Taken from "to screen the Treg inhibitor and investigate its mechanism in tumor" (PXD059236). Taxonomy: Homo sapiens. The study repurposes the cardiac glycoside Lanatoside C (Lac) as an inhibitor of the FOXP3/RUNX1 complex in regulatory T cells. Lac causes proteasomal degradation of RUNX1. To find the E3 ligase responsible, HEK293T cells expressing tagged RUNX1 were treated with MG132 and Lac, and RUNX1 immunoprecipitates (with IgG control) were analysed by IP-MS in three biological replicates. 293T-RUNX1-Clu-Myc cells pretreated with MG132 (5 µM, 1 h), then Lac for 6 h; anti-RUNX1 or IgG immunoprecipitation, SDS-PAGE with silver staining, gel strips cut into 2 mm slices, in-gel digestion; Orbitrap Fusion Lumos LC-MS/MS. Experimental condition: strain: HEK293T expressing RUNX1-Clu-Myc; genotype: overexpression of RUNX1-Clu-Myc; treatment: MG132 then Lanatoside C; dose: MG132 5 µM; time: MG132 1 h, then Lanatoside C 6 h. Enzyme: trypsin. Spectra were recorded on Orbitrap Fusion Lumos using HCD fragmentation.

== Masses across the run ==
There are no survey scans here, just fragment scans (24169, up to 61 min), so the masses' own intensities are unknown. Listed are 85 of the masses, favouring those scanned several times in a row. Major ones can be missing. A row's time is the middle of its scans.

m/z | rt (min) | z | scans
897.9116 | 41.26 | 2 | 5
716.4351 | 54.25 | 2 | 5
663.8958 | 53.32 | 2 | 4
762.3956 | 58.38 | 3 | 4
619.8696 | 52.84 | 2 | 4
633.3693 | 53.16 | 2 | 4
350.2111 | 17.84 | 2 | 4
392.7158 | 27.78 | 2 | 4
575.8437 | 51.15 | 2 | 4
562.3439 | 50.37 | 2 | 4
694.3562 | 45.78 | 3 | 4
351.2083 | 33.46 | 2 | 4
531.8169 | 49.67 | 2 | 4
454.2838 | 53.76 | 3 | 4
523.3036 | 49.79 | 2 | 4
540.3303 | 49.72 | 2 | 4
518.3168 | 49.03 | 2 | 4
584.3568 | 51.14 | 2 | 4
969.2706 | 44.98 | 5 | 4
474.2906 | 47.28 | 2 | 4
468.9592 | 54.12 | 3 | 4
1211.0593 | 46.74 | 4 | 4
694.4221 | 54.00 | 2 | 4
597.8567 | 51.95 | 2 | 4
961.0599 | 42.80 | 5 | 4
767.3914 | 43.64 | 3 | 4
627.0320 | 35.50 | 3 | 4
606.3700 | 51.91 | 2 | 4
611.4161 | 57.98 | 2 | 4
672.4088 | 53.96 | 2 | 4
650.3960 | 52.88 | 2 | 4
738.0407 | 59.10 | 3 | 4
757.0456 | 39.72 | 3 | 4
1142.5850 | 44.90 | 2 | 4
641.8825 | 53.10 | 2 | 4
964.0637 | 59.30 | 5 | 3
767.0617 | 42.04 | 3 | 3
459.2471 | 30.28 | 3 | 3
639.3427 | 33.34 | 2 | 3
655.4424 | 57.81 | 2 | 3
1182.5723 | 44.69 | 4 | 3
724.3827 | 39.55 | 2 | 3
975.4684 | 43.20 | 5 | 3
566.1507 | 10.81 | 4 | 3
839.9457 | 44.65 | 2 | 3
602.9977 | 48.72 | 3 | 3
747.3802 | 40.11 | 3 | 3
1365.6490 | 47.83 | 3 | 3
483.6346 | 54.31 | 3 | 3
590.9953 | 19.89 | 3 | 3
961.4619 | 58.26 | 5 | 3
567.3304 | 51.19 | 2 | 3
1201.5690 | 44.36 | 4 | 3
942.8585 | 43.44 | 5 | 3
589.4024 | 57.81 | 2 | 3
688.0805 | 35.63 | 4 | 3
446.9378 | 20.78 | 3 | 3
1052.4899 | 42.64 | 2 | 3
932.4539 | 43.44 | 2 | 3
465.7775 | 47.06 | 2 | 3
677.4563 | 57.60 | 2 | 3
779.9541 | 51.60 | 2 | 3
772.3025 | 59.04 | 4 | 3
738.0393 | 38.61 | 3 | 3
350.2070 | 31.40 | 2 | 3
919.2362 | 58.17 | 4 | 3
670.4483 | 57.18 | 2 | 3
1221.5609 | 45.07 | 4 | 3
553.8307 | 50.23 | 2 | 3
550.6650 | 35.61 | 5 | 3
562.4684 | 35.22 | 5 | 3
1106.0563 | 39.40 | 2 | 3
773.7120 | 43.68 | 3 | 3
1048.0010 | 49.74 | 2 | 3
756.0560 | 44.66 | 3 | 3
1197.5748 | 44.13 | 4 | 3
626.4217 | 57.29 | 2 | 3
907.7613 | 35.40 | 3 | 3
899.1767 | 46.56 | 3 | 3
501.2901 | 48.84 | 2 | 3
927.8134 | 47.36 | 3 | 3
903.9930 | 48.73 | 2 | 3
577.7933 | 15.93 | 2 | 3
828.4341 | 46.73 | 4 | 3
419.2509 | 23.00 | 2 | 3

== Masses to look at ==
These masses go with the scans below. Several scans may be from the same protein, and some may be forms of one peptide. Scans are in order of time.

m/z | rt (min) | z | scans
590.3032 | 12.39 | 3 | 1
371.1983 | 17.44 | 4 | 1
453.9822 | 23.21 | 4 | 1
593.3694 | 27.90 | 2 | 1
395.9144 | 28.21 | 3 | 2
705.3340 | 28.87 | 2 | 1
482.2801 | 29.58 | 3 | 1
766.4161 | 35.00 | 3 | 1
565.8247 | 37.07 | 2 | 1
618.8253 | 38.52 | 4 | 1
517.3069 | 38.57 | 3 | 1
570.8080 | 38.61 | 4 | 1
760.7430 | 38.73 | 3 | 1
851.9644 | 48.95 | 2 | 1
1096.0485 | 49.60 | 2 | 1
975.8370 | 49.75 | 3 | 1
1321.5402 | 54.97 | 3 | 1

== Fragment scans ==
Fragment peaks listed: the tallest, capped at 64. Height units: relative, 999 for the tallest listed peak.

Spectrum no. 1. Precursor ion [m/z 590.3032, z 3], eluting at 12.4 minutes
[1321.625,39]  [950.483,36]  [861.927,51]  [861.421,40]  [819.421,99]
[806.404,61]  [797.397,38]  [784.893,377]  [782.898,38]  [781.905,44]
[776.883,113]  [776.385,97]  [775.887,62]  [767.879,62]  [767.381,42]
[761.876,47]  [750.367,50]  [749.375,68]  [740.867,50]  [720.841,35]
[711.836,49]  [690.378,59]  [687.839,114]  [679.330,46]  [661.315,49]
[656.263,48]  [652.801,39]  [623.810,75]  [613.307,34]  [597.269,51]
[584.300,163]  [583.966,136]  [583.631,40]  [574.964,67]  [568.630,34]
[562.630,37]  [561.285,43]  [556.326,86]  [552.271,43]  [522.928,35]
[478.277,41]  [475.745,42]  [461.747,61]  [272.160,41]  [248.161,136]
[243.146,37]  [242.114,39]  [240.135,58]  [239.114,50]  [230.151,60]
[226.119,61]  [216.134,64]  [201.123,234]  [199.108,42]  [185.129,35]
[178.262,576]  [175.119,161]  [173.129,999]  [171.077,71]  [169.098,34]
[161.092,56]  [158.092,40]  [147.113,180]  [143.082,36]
Shortlist:
#1 SLAEQRQHEEANKTK | 0.90
Peak annotations: 147.11 = y(1)+; 248.16 = y(2)+; 690.38 = y(6)+; 819.42 = y(7)+; 749.38 = y(12)++; 784.89 = y(13)++; 201.12 = b(2)+; 272.16 = b(3)+; 950.48 = b(8)+; 475.75 = b(8)++; 230.15 = y(2)-H2O+; 740.87 = y(12)-NH3++; 775.89 = y(13)-H2O++; 776.39 = y(13)-NH3++; 173.13 = a(2)+; 584.30 = p-H2O+++; 185.13 = internal-LA; 243.15 = internal-NK; 776.88 = y(13)-NH3++ iso1

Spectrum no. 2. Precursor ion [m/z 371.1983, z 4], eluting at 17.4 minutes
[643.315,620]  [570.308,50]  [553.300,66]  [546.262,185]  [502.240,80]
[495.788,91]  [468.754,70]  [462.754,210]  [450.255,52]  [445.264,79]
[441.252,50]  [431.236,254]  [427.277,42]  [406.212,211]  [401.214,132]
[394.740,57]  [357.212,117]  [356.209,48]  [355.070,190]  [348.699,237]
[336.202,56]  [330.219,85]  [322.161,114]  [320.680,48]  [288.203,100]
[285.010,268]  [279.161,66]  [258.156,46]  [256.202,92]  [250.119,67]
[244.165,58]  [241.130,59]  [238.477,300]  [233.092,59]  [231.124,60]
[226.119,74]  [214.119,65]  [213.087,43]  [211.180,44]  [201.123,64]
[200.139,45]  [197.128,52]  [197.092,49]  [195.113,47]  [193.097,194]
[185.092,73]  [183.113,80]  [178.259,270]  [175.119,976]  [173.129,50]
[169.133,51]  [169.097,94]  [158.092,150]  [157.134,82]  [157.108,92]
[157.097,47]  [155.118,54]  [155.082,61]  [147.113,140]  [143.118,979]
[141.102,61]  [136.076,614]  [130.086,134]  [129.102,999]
Shortlist:
#1 VNYDTTESKLRR | 0.99
Peak annotations: 175.12 = y(1)+; 330.22 = y(5)++; 394.74 = y(6)++; 445.26 = y(7)++; 495.79 = y(8)++; 553.30 = y(9)++; 214.12 = b(2)+; 157.11 = y(1)-H2O+; 158.09 = y(1)-NH3+; 427.28 = y(3)-NH3+; 197.09 = b(2)-NH3+; 136.08 = immonium Y

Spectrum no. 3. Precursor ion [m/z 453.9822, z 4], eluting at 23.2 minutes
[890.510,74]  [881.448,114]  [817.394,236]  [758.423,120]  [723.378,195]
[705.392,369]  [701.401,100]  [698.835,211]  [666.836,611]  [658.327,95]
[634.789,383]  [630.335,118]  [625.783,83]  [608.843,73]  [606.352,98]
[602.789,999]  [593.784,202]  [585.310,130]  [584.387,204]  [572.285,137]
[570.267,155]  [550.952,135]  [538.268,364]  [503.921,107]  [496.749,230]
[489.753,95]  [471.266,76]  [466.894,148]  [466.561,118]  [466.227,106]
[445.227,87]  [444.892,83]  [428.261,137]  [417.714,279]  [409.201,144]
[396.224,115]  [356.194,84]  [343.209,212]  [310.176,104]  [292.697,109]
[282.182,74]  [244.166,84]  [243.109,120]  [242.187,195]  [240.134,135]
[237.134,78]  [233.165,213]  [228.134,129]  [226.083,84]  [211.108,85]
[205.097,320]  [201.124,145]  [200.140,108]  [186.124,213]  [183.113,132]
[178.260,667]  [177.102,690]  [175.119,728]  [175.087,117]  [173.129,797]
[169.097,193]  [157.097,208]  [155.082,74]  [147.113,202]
Shortlist:
#1 VGFLKEM(+15.99)GTPGYRGER | 0.99
Peak annotations: 175.12 = y(1)+; 417.71 = y(7)++; 496.75 = y(9)++; 570.27 = y(10)++; 634.79 = y(11)++; 698.84 = y(12)++; 466.23 = y(12)+++; 157.10 = b(2)+; 503.92 = b(14)+++; 817.39 = y(7)-NH3+; 409.20 = y(7)-NH3++; 538.27 = y(10)-CH4SO++; 602.79 = y(11)-CH4SO++; 625.78 = y(11)-H2O++; 666.84 = y(12)-CH4SO++; 466.56 = y(12)+++ iso1; 466.89 = y(12)+++ iso2

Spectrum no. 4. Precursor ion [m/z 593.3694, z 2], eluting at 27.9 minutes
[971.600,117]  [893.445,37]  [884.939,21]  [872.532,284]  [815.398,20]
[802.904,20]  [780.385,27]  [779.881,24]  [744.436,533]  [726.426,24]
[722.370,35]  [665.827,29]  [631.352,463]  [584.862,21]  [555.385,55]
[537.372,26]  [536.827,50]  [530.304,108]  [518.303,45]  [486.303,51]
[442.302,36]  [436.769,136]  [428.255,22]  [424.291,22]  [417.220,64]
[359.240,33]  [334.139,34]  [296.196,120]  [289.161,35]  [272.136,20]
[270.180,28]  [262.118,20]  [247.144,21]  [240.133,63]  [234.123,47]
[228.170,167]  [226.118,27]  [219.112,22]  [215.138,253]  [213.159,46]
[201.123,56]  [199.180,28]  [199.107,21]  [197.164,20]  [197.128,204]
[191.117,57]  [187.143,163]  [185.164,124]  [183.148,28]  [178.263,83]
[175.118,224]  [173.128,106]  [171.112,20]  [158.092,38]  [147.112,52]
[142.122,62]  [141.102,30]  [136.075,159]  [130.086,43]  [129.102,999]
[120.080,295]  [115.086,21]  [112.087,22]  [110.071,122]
Shortlist:
#1 ITVKLTIQNR | 0.99
Peak annotations: 175.12 = y(1)+; 289.16 = y(2)+; 417.22 = y(3)+; 530.30 = y(4)+; 631.35 = y(5)+; 744.44 = y(6)+; 872.53 = y(7)+; 436.77 = y(7)++; 971.60 = y(8)+; 486.30 = y(8)++; 536.83 = y(9)++; 215.14 = b(2)+; 442.30 = b(4)+; 555.39 = b(5)+; 158.09 = y(1)-NH3+; 272.14 = y(2)-NH3+; 726.43 = y(6)-H2O+; 428.26 = y(7)-NH3++; 197.13 = b(2)-H2O+; 296.20 = b(3)-H2O+; 424.29 = b(4)-H2O+; 537.37 = b(5)-H2O+; 187.14 = a(2)+; 173.13 = internal-TV-CO; 201.12 = internal-TV; 228.17 = internal-VK; 112.09 = immonium R-NH3

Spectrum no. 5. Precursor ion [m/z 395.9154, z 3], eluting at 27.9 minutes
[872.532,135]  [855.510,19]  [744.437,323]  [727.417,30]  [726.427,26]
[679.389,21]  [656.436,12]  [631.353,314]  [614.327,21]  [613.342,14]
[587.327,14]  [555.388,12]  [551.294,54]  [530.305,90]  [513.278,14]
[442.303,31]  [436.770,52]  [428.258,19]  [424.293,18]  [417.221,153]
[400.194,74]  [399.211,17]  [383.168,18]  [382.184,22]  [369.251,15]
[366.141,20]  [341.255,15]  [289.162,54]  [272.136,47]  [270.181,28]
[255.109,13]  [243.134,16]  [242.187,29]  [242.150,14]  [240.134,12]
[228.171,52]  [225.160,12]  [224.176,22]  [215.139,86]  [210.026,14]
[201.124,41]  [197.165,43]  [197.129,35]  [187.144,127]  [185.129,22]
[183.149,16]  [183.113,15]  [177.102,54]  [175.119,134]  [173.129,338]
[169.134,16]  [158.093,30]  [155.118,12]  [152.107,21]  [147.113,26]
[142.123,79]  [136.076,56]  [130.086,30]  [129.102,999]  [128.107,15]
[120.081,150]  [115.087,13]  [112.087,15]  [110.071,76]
The same neutral mass as scan 4, at another charge and at about the same time. Shared peaks include that scan's y(1)+, y(2)+, y(3)+, y(4)+, y(5)+, y(6)+, y(7)+ and y(7)++.
Shortlist:
#1 ITVKLTIQNR | 0.99
Peak annotations: 175.12 = y(1)+; 289.16 = y(2)+; 417.22 = y(3)+; 530.31 = y(4)+; 631.35 = y(5)+; 744.44 = y(6)+; 872.53 = y(7)+; 436.77 = y(7)++; 215.14 = b(2)+; 442.30 = b(4)+; 555.39 = b(5)+; 656.44 = b(6)+; 158.09 = y(1)-NH3+; 272.14 = y(2)-NH3+; 399.21 = y(3)-H2O+; 400.19 = y(3)-NH3+; 513.28 = y(4)-NH3+; 613.34 = y(5)-H2O+; 614.33 = y(5)-NH3+; 726.43 = y(6)-H2O+; 727.42 = y(6)-NH3+; 855.51 = y(7)-NH3+; 428.26 = y(7)-NH3++; 197.13 = b(2)-H2O+; 424.29 = b(4)-H2O+; 187.14 = a(2)+; 173.13 = internal-TV-CO; 183.11 = internal-TV-H2O; 201.12 = internal-TV; 228.17 = internal-VK; 242.15 = internal-IQ; 242.19 = internal-KL; 341.26 = internal-VKL; 112.09 = immonium R-NH3

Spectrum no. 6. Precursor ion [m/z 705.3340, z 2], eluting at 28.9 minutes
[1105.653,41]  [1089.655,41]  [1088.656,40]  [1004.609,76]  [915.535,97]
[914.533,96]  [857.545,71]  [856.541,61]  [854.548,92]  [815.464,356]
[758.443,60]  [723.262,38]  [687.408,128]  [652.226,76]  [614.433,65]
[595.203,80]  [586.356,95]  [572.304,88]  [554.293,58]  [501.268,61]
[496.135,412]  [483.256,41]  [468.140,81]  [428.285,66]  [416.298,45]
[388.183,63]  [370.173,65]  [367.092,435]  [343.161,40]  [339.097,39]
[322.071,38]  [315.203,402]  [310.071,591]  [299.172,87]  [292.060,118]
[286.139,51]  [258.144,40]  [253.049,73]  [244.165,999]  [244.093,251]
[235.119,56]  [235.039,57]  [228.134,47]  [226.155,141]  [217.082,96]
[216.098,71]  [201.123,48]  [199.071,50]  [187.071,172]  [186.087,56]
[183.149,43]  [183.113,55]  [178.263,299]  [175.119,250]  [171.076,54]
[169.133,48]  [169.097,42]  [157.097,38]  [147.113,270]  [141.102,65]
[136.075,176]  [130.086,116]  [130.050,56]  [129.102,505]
Shortlist:
#1 C(+47.98)TGGEVGATSALAPK | 0.85
#2 none of these | 0.15
Peak annotations: 147.11 = y(1)+; 244.17 = y(2)+; 315.20 = y(3)+; 428.29 = y(4)+; 586.36 = y(6)+; 687.41 = y(7)+; 758.44 = y(8)+; 815.46 = y(9)+; 914.53 = y(10)+; 253.05 = b(2)+; 310.07 = b(3)+; 367.09 = b(4)+; 496.14 = b(5)+; 595.20 = b(6)+; 652.23 = b(7)+; 723.26 = b(8)+; 129.10 = y(1)-H2O+; 130.09 = y(1)-NH3+; 226.16 = y(2)-H2O+; 235.04 = b(2)-H2O+; 292.06 = b(3)-H2O+; 339.10 = a(4)+; 468.14 = a(5)+; 141.10 = internal-AP-CO; 157.10 = internal-VG; 169.10 = internal-AP; 187.07 = internal-GE; 216.10 = internal-TGG; 228.13 = internal-VGA; 244.09 = internal-GGE; 286.14 = internal-GEV; 343.16 = internal-GGEV; 915.54 = y(10)+ iso1

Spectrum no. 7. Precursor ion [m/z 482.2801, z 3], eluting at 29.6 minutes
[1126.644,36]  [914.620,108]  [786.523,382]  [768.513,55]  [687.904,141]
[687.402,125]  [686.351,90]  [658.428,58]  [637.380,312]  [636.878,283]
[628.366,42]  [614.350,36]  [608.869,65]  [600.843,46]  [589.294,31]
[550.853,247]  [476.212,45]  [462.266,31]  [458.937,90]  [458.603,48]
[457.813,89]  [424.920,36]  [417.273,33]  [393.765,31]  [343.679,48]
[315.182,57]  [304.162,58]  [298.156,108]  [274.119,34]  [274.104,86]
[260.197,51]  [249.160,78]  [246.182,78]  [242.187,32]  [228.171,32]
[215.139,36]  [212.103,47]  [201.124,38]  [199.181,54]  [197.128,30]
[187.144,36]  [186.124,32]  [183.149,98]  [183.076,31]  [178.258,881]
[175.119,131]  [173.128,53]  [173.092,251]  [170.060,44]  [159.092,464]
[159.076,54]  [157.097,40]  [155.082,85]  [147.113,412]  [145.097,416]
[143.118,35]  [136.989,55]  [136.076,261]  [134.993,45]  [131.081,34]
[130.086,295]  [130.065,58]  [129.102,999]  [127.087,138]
Shortlist:
#1 ATGDWKGLRITVK | 0.99
Peak annotations: 147.11 = y(1)+; 246.18 = y(2)+; 786.52 = y(7)+; 393.77 = y(7)++; 914.62 = y(8)+; 457.81 = y(8)++; 550.85 = y(9)++; 636.88 = y(11)++; 424.92 = y(11)+++; 687.40 = y(12)++; 458.60 = y(12)+++; 173.09 = b(2)+; 129.10 = y(1)-H2O+; 130.09 = y(1)-NH3+; 228.17 = y(2)-H2O+; 768.51 = y(7)-H2O+; 628.37 = y(11)-NH3++; 155.08 = b(2)-H2O+; 212.10 = b(3)-H2O+; 145.10 = a(2)+; 131.08 = internal-TG-CO; 159.08 = internal-TG; 173.13 = internal-TV-CO; 186.12 = internal-KG; 187.14 = internal-IT-CO; 197.13 = internal-IT-H2O; 201.12 = internal-TV; 215.14 = internal-IT; 274.10 = internal-TGD; 315.18 = internal-WK; 159.09 = immonium W; 637.38 = y(11)++ iso1; 687.90 = y(12)++ iso1

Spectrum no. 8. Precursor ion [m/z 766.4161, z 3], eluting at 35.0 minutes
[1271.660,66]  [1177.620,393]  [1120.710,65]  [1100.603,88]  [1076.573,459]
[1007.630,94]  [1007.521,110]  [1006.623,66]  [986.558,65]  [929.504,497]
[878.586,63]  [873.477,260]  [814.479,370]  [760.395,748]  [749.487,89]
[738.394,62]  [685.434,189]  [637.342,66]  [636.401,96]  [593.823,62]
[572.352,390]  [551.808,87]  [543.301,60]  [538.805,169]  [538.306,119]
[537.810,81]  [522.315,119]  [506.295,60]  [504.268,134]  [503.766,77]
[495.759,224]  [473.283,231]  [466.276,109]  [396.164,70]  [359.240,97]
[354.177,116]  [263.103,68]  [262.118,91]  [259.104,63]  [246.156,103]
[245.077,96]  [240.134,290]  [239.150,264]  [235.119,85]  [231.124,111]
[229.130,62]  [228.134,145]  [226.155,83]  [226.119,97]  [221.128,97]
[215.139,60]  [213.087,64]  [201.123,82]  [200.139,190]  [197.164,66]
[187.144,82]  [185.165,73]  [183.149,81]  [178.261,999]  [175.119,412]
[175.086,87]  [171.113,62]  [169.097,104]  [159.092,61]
Shortlist:
#1 QKNIKHSGNITFDEIVNIAR | 0.99
Peak annotations: 175.12 = y(1)+; 246.16 = y(2)+; 359.24 = y(3)+; 473.28 = y(4)+; 572.35 = y(5)+; 685.43 = y(6)+; 814.48 = y(7)+; 929.50 = y(8)+; 1076.57 = y(9)+; 1177.62 = y(10)+; 504.27 = b(9)++; 229.13 = y(2)-NH3+; 637.34 = y(11)-NH3++; 239.15 = b(2)-H2O+; 240.13 = b(2)-NH3+; 354.18 = b(3)-NH3+; 466.28 = b(4)-H2O+; 495.76 = b(9)-NH3++; 551.81 = b(10)-H2O++; 187.14 = internal-IT-CO; 200.14 = internal-NI-CO; 215.14 = internal-IT; 228.13 = internal-NI; 245.08 = internal-DE; 259.10 = internal-SGN; 263.10 = internal-FD; 396.16 = internal-HSGN

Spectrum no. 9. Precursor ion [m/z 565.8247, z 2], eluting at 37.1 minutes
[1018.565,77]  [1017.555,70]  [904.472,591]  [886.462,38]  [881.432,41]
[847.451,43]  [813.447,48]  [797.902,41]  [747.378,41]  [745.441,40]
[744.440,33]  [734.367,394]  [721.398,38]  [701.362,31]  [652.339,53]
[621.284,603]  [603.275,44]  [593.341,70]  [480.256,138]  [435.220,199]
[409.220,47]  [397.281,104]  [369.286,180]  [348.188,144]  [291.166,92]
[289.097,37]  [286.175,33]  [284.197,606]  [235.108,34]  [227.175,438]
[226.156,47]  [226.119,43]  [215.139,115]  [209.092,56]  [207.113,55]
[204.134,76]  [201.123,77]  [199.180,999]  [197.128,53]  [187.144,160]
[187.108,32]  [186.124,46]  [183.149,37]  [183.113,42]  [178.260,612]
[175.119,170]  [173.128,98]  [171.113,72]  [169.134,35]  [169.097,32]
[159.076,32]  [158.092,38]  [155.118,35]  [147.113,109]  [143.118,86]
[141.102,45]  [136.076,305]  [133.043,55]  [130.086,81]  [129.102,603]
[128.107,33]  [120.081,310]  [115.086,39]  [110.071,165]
Shortlist:
#1 LIGW(+31.99)GQIRR | 0.85
#2 none of these | 0.15
Peak annotations: 175.12 = y(1)+; 847.45 = y(6)+; 904.47 = y(7)+; 1017.56 = y(8)+; 227.18 = b(2)+; 284.20 = b(3)+; 158.09 = y(1)-NH3+; 199.18 = a(2)+; 1018.57 = y(8)+ iso1

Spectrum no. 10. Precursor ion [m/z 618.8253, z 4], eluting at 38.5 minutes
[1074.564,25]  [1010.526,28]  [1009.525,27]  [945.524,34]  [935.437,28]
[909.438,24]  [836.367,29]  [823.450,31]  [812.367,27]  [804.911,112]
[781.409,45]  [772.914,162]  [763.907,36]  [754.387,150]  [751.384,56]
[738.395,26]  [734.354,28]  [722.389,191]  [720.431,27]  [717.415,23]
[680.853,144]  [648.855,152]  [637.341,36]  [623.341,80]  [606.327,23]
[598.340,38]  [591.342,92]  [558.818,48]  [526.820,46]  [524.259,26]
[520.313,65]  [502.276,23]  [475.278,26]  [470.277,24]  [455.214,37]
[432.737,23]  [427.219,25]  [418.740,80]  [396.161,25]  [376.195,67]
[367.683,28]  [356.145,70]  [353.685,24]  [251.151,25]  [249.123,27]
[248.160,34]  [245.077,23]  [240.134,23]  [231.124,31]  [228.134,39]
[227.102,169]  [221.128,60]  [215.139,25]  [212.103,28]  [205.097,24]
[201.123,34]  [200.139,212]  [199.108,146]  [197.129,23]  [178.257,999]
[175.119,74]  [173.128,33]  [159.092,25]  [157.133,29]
Shortlist:
#1 NIKHSGNITFDEIVNIARQM(+15.99)R | 0.99
Peak annotations: 175.12 = y(1)+; 502.28 = y(8)++; 558.82 = y(9)++; 623.34 = y(10)++; 680.85 = y(11)++; 754.39 = y(12)++; 804.91 = y(13)++; 228.13 = b(2)+; 637.34 = b(6)+; 751.38 = b(7)+; 376.20 = b(7)++; 432.74 = b(8)++; 470.28 = y(8)-CH4SO++; 526.82 = y(9)-CH4SO++; 591.34 = y(10)-CH4SO++; 648.86 = y(11)-CH4SO++; 722.39 = y(12)-CH4SO++; 772.91 = y(13)-CH4SO++; 475.28 = b(4)-H2O+; 734.35 = b(7)-NH3+; 367.68 = b(7)-NH3++; 200.14 = a(2)+; 396.16 = internal-HSGN

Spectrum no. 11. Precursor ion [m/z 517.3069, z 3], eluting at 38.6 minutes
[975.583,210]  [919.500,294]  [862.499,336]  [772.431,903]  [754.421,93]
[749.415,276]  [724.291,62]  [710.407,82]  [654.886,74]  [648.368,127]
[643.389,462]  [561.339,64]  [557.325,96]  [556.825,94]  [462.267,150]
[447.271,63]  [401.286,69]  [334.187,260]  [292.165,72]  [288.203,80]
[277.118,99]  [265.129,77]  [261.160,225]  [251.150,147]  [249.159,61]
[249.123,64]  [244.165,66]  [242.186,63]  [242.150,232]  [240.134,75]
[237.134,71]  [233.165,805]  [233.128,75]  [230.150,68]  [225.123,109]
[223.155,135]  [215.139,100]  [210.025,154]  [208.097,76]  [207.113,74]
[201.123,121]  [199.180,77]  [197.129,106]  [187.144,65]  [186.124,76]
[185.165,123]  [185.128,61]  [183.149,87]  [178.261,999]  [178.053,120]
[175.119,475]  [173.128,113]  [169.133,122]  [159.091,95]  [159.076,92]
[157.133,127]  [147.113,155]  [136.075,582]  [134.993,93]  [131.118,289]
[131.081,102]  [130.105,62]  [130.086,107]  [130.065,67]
Shortlist:
#1 IQPVHILTSVSSLR | 0.99
Peak annotations: 175.12 = y(1)+; 288.20 = y(2)+; 462.27 = y(4)+; 561.34 = y(5)+; 648.37 = y(6)+; 749.42 = y(7)+; 862.50 = y(8)+; 975.58 = y(9)+; 556.83 = y(10)++; 654.89 = y(12)++; 242.15 = b(2)+; 710.41 = y(13)-NH3++; 225.12 = b(2)-NH3+; 334.19 = internal-PVH; 447.27 = internal-PVHI; 557.33 = y(10)++ iso1

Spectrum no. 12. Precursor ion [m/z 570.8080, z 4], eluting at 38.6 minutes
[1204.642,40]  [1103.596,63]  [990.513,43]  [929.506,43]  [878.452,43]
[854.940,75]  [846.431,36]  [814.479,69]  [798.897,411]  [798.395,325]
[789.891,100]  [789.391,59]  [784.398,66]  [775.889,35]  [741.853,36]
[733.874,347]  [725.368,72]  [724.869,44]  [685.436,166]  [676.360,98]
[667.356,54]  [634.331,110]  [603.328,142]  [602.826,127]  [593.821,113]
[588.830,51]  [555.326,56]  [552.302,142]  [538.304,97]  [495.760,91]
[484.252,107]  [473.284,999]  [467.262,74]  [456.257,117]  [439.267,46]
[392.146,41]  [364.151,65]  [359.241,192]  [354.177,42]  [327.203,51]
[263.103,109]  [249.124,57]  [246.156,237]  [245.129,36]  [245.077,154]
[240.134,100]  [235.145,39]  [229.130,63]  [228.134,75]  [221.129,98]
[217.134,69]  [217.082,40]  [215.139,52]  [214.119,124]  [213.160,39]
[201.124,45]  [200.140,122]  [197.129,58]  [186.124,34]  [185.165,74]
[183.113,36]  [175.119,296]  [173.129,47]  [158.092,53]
Against scan 8, this peptide measures about 17.02 Da lighter. Shared peaks include that scan's y(1)+, y(2)+, y(3)+, y(4)+, y(6)+, y(7)+ and y(8)+. Moved by the same mass, divided by the ion's charge: that scan's b(9)++ to 495.76.
Shortlist:
#1 (-17.03)-QKNIKHSGNITFDEIVNIAR | 0.99
Peak annotations: 175.12 = y(1)+; 246.16 = y(2)+; 359.24 = y(3)+; 473.28 = y(4)+; 685.44 = y(6)+; 814.48 = y(7)+; 929.51 = y(8)+; 240.13 = b(2)+; 354.18 = b(3)+; 467.26 = b(4)+; 990.51 = b(9)+; 495.76 = b(9)++; 1103.60 = b(10)+; 552.30 = b(10)++; 1204.64 = b(11)+; 602.83 = b(11)++; 676.36 = b(12)++; 733.87 = b(13)++; 798.40 = b(14)++; 854.94 = b(15)++; 158.09 = y(1)-NH3+; 229.13 = y(2)-NH3+; 456.26 = y(4)-NH3+; 555.33 = y(5)-NH3+; 593.82 = b(11)-H2O++; 667.36 = b(12)-H2O++; 724.87 = b(13)-H2O++; 789.39 = b(14)-H2O++; 846.43 = b(15)-NH3++; 439.27 = a(4)+; 185.17 = internal-IV-CO; 186.12 = internal-VN-CO; 197.13 = internal-IT-H2O; 200.14 = internal-NI-CO; 213.16 = internal-IV; 214.12 = internal-VN; 215.14 = internal-IT; 217.08 = internal-DE-CO; 221.13 = internal-TF-CO; 228.13 = internal-NI; 245.08 = internal-DE; 249.12 = internal-TF; 263.10 = internal-FD; 327.20 = internal-IVN; 364.15 = internal-TFD; 392.15 = internal-FDE; 603.33 = b(11)++ iso1; 725.37 = b(13)-H2O++ iso1; 789.89 = b(14)-H2O++ iso1; 798.90 = b(14)++ iso1

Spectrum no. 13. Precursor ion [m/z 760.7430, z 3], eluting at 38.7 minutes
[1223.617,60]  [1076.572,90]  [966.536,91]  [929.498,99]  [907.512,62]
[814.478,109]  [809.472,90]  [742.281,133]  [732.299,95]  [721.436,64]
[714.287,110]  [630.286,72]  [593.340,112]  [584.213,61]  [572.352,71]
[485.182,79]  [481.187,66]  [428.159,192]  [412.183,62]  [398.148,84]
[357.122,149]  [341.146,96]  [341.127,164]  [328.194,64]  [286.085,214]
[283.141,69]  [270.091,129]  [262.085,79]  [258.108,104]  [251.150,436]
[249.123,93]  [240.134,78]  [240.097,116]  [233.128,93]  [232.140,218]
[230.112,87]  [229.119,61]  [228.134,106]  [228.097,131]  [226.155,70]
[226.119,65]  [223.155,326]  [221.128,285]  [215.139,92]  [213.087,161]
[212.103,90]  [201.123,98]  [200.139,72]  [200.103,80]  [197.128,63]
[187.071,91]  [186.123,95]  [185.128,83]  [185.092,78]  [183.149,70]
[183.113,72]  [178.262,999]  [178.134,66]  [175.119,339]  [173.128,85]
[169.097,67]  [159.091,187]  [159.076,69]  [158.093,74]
Same neutral mass as scan 12, in a different charge state and at about the same time. Shared peaks include scan 12's b(2)+, y(1)+, y(7)+ and y(8)+.
Shortlist:
#1 (-17.03)-QKNIKHSGNITFDEIVNIAR | 0.90
Peak annotations: 175.12 = y(1)+; 572.35 = y(5)+; 814.48 = y(7)+; 929.50 = y(8)+; 1076.57 = y(9)+; 240.13 = b(2)+; 158.09 = y(1)-NH3+

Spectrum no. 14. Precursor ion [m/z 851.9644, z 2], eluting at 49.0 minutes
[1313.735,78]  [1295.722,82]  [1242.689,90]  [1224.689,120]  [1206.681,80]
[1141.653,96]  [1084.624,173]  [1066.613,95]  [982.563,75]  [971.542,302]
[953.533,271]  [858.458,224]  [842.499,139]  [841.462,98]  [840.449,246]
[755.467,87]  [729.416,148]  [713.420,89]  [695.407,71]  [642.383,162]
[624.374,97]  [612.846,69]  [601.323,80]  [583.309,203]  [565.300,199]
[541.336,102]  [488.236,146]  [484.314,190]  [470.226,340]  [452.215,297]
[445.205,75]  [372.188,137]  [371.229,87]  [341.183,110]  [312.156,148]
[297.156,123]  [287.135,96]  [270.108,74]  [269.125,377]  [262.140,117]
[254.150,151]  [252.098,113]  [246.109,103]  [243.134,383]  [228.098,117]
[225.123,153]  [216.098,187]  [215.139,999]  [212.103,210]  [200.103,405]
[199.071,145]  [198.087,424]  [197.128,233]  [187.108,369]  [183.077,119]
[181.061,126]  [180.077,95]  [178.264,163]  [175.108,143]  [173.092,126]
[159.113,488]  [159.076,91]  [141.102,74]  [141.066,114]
Shortlist:
#1 ELSGTIKEILGTAQSVG | 0.99
Peak annotations: 175.11 = y(2)+; 262.14 = y(3)+; 243.13 = b(2)+; 488.24 = b(5)+; 601.32 = b(6)+; 729.42 = b(7)+; 858.46 = b(8)+; 971.54 = b(9)+; 1084.62 = b(10)+; 1141.65 = b(11)+; 1242.69 = b(12)+; 1313.74 = b(13)+; 372.19 = y(4)-H2O+; 225.12 = b(2)-H2O+; 312.16 = b(3)-H2O+; 470.23 = b(5)-H2O+; 583.31 = b(6)-H2O+; 840.45 = b(8)-H2O+; 953.53 = b(9)-H2O+; 1066.61 = b(10)-H2O+; 1224.69 = b(12)-H2O+; 612.85 = b(12)-H2O++; 1295.72 = b(13)-H2O+; 215.14 = a(2)+; 141.07 = internal-GT-H2O; 159.08 = internal-GT; 159.11 = internal-SV-CO; 173.09 = internal-TA; 187.11 = internal-SV; 198.09 = internal-QS-H2O; 200.10 = internal-AQ; 216.10 = internal-QS; 228.10 = internal-SGT-H2O; 246.11 = internal-SGT; 269.13 = internal-AQS-H2O; 287.14 = internal-AQS; 371.23 = internal-IKE; 484.31 = internal-IKEI

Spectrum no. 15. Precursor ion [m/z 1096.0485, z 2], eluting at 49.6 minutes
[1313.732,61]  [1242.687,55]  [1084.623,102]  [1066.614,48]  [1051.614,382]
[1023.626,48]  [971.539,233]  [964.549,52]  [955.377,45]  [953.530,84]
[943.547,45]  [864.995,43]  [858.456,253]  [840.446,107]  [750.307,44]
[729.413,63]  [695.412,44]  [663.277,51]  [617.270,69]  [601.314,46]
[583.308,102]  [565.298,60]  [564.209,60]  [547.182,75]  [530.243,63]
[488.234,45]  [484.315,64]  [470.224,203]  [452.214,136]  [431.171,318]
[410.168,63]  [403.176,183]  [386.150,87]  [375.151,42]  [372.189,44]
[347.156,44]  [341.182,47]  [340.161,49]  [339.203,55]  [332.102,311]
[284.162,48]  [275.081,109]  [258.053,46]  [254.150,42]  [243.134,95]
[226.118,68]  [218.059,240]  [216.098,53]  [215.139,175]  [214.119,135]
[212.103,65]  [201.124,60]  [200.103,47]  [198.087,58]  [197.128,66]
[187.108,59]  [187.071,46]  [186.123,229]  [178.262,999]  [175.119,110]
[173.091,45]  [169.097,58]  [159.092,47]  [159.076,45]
Relative to scan 14, this peptide measures about 488.17 Da heavier. Shared peaks include scan 14's b(5)+, b(6)+, b(7)+, b(8)+, b(9)+, b(10)+, b(12)+ and b(13)+. Moved by the same mass: that scan's y(2)+ to 663.28 (y(6)+ here), y(3)+ to 750.31 (y(7)+ here).
Shortlist:
#1 ELSGTIKEILGTAQSVGC(+57.02)NVD | 0.99
Peak annotations: 347.16 = y(3)+; 564.21 = y(5)+; 663.28 = y(6)+; 750.31 = y(7)+; 243.13 = b(2)+; 488.23 = b(5)+; 601.31 = b(6)+; 729.41 = b(7)+; 858.46 = b(8)+; 971.54 = b(9)+; 1084.62 = b(10)+; 1242.69 = b(12)+; 1313.73 = b(13)+; 547.18 = y(5)-NH3+; 470.22 = b(5)-H2O+; 583.31 = b(6)-H2O+; 840.45 = b(8)-H2O+; 953.53 = b(9)-H2O+; 1066.61 = b(10)-H2O+; 215.14 = a(2)+; 943.55 = a(9)+; 332.10 = internal-GC(+57.02)N; 372.19 = internal-QSVG; 431.17 = internal-VGC(+57.02)N; 484.32 = internal-IKEI

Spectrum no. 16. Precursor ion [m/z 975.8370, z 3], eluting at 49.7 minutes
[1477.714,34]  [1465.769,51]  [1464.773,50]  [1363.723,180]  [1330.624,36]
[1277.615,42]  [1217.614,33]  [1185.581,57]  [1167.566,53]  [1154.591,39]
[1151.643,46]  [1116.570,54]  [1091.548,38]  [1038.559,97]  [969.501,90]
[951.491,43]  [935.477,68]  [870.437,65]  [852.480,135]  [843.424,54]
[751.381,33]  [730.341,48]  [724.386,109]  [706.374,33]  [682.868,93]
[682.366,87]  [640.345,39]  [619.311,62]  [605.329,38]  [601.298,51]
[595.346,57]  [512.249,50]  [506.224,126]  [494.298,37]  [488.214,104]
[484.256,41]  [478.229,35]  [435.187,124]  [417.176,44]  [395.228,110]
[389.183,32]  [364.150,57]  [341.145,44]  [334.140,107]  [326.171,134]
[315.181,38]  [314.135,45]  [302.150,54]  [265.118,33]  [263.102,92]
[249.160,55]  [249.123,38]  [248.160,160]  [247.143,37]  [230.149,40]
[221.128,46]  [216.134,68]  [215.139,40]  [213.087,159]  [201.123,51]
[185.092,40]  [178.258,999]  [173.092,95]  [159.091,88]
Shortlist:
#1 ATFDAISKTYSYLTPDLWKETVFTK | 0.99
Peak annotations: 248.16 = y(2)+; 395.23 = y(3)+; 494.30 = y(4)+; 595.35 = y(5)+; 724.39 = y(6)+; 852.48 = y(7)+; 1038.56 = y(8)+; 1151.64 = y(9)+; 1363.72 = y(11)+; 682.37 = y(11)++; 1464.77 = y(12)+; 173.09 = b(2)+; 435.19 = b(4)+; 506.22 = b(5)+; 619.31 = b(6)+; 935.48 = b(9)+; 1185.58 = b(11)+; 230.15 = y(2)-H2O+; 706.37 = y(6)-H2O+; 302.15 = b(3)-H2O+; 417.18 = b(4)-H2O+; 488.21 = b(5)-H2O+; 601.30 = b(6)-H2O+; 1167.57 = b(11)-H2O+; 1330.62 = b(12)-H2O+; 478.23 = a(5)+; 185.09 = internal-PD-CO; 201.12 = internal-IS; 213.09 = internal-PD; 215.14 = internal-LT; 216.13 = internal-SK; 221.13 = internal-TF-CO; 247.14 = internal-VF; 249.12 = internal-TF; 263.10 = internal-FD; 265.12 = internal-TY; 314.14 = internal-TPD; 315.18 = internal-WK; 326.17 = internal-PDL; 334.14 = internal-FDA; 364.15 = internal-TFD; 512.25 = internal-PDLW; 640.35 = internal-PDLWK; 159.09 = immonium W; 682.87 = y(11)++ iso1; 1465.77 = y(12)+ iso1

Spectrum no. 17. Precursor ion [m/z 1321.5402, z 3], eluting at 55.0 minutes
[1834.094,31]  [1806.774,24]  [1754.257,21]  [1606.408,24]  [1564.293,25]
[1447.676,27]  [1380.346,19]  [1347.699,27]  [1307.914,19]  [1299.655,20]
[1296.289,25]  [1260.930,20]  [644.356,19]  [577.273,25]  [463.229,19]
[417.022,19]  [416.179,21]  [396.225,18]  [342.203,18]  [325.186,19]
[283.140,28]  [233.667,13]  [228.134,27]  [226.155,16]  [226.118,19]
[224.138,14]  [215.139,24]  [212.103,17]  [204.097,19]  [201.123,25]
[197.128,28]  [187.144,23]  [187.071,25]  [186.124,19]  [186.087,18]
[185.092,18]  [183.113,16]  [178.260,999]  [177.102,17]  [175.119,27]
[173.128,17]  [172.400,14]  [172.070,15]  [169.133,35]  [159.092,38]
Shortlist: unknown

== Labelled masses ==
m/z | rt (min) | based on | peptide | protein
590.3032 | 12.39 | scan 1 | SLAEQRQHEEANKTK | PSIP1
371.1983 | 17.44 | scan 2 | VNYDTTESKLRR | SNRNP70
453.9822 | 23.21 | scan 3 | VGFLKEM(+15.99)GTPGYRGER | RPL7L1
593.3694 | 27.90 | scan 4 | ITVKLTIQNR | RPL12
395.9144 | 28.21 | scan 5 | ITVKLTIQNR | RPL12
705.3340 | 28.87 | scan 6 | C(+47.98)TGGEVGATSALAPK | RPL12
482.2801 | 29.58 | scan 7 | ATGDWKGLRITVK | RPL12
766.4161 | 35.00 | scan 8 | QKNIKHSGNITFDEIVNIAR | RPL12
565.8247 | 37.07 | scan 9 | LIGW(+31.99)GQIRR | EIF2S3 (or a close relative)
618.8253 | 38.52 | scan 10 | NIKHSGNITFDEIVNIARQM(+15.99)R | RPL12
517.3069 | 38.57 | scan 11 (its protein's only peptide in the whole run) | IQPVHILTSVSSLR | EZH2 (rests on one peptide)
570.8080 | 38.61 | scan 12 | (-17.03)-QKNIKHSGNITFDEIVNIAR | RPL12
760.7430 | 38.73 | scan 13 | (-17.03)-QKNIKHSGNITFDEIVNIAR | RPL12
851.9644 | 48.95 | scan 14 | ELSGTIKEILGTAQSVG | RPL12
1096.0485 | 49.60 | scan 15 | ELSGTIKEILGTAQSVGC(+57.02)NVD | RPL12
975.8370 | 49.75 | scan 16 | ATFDAISKTYSYLTPDLWKETVFTK | RPS2
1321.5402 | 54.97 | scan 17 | unassigned | -

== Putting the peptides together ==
- Scans 4, 5, 6, 7, 8, 10, 12, 13, 14 and 15: 7 peptides of Large ribosomal subunit protein uL11 (RPL12, P30050). These scans cover residues 17-31, 49-67, 95-117 and 124-144 of its 165 residues.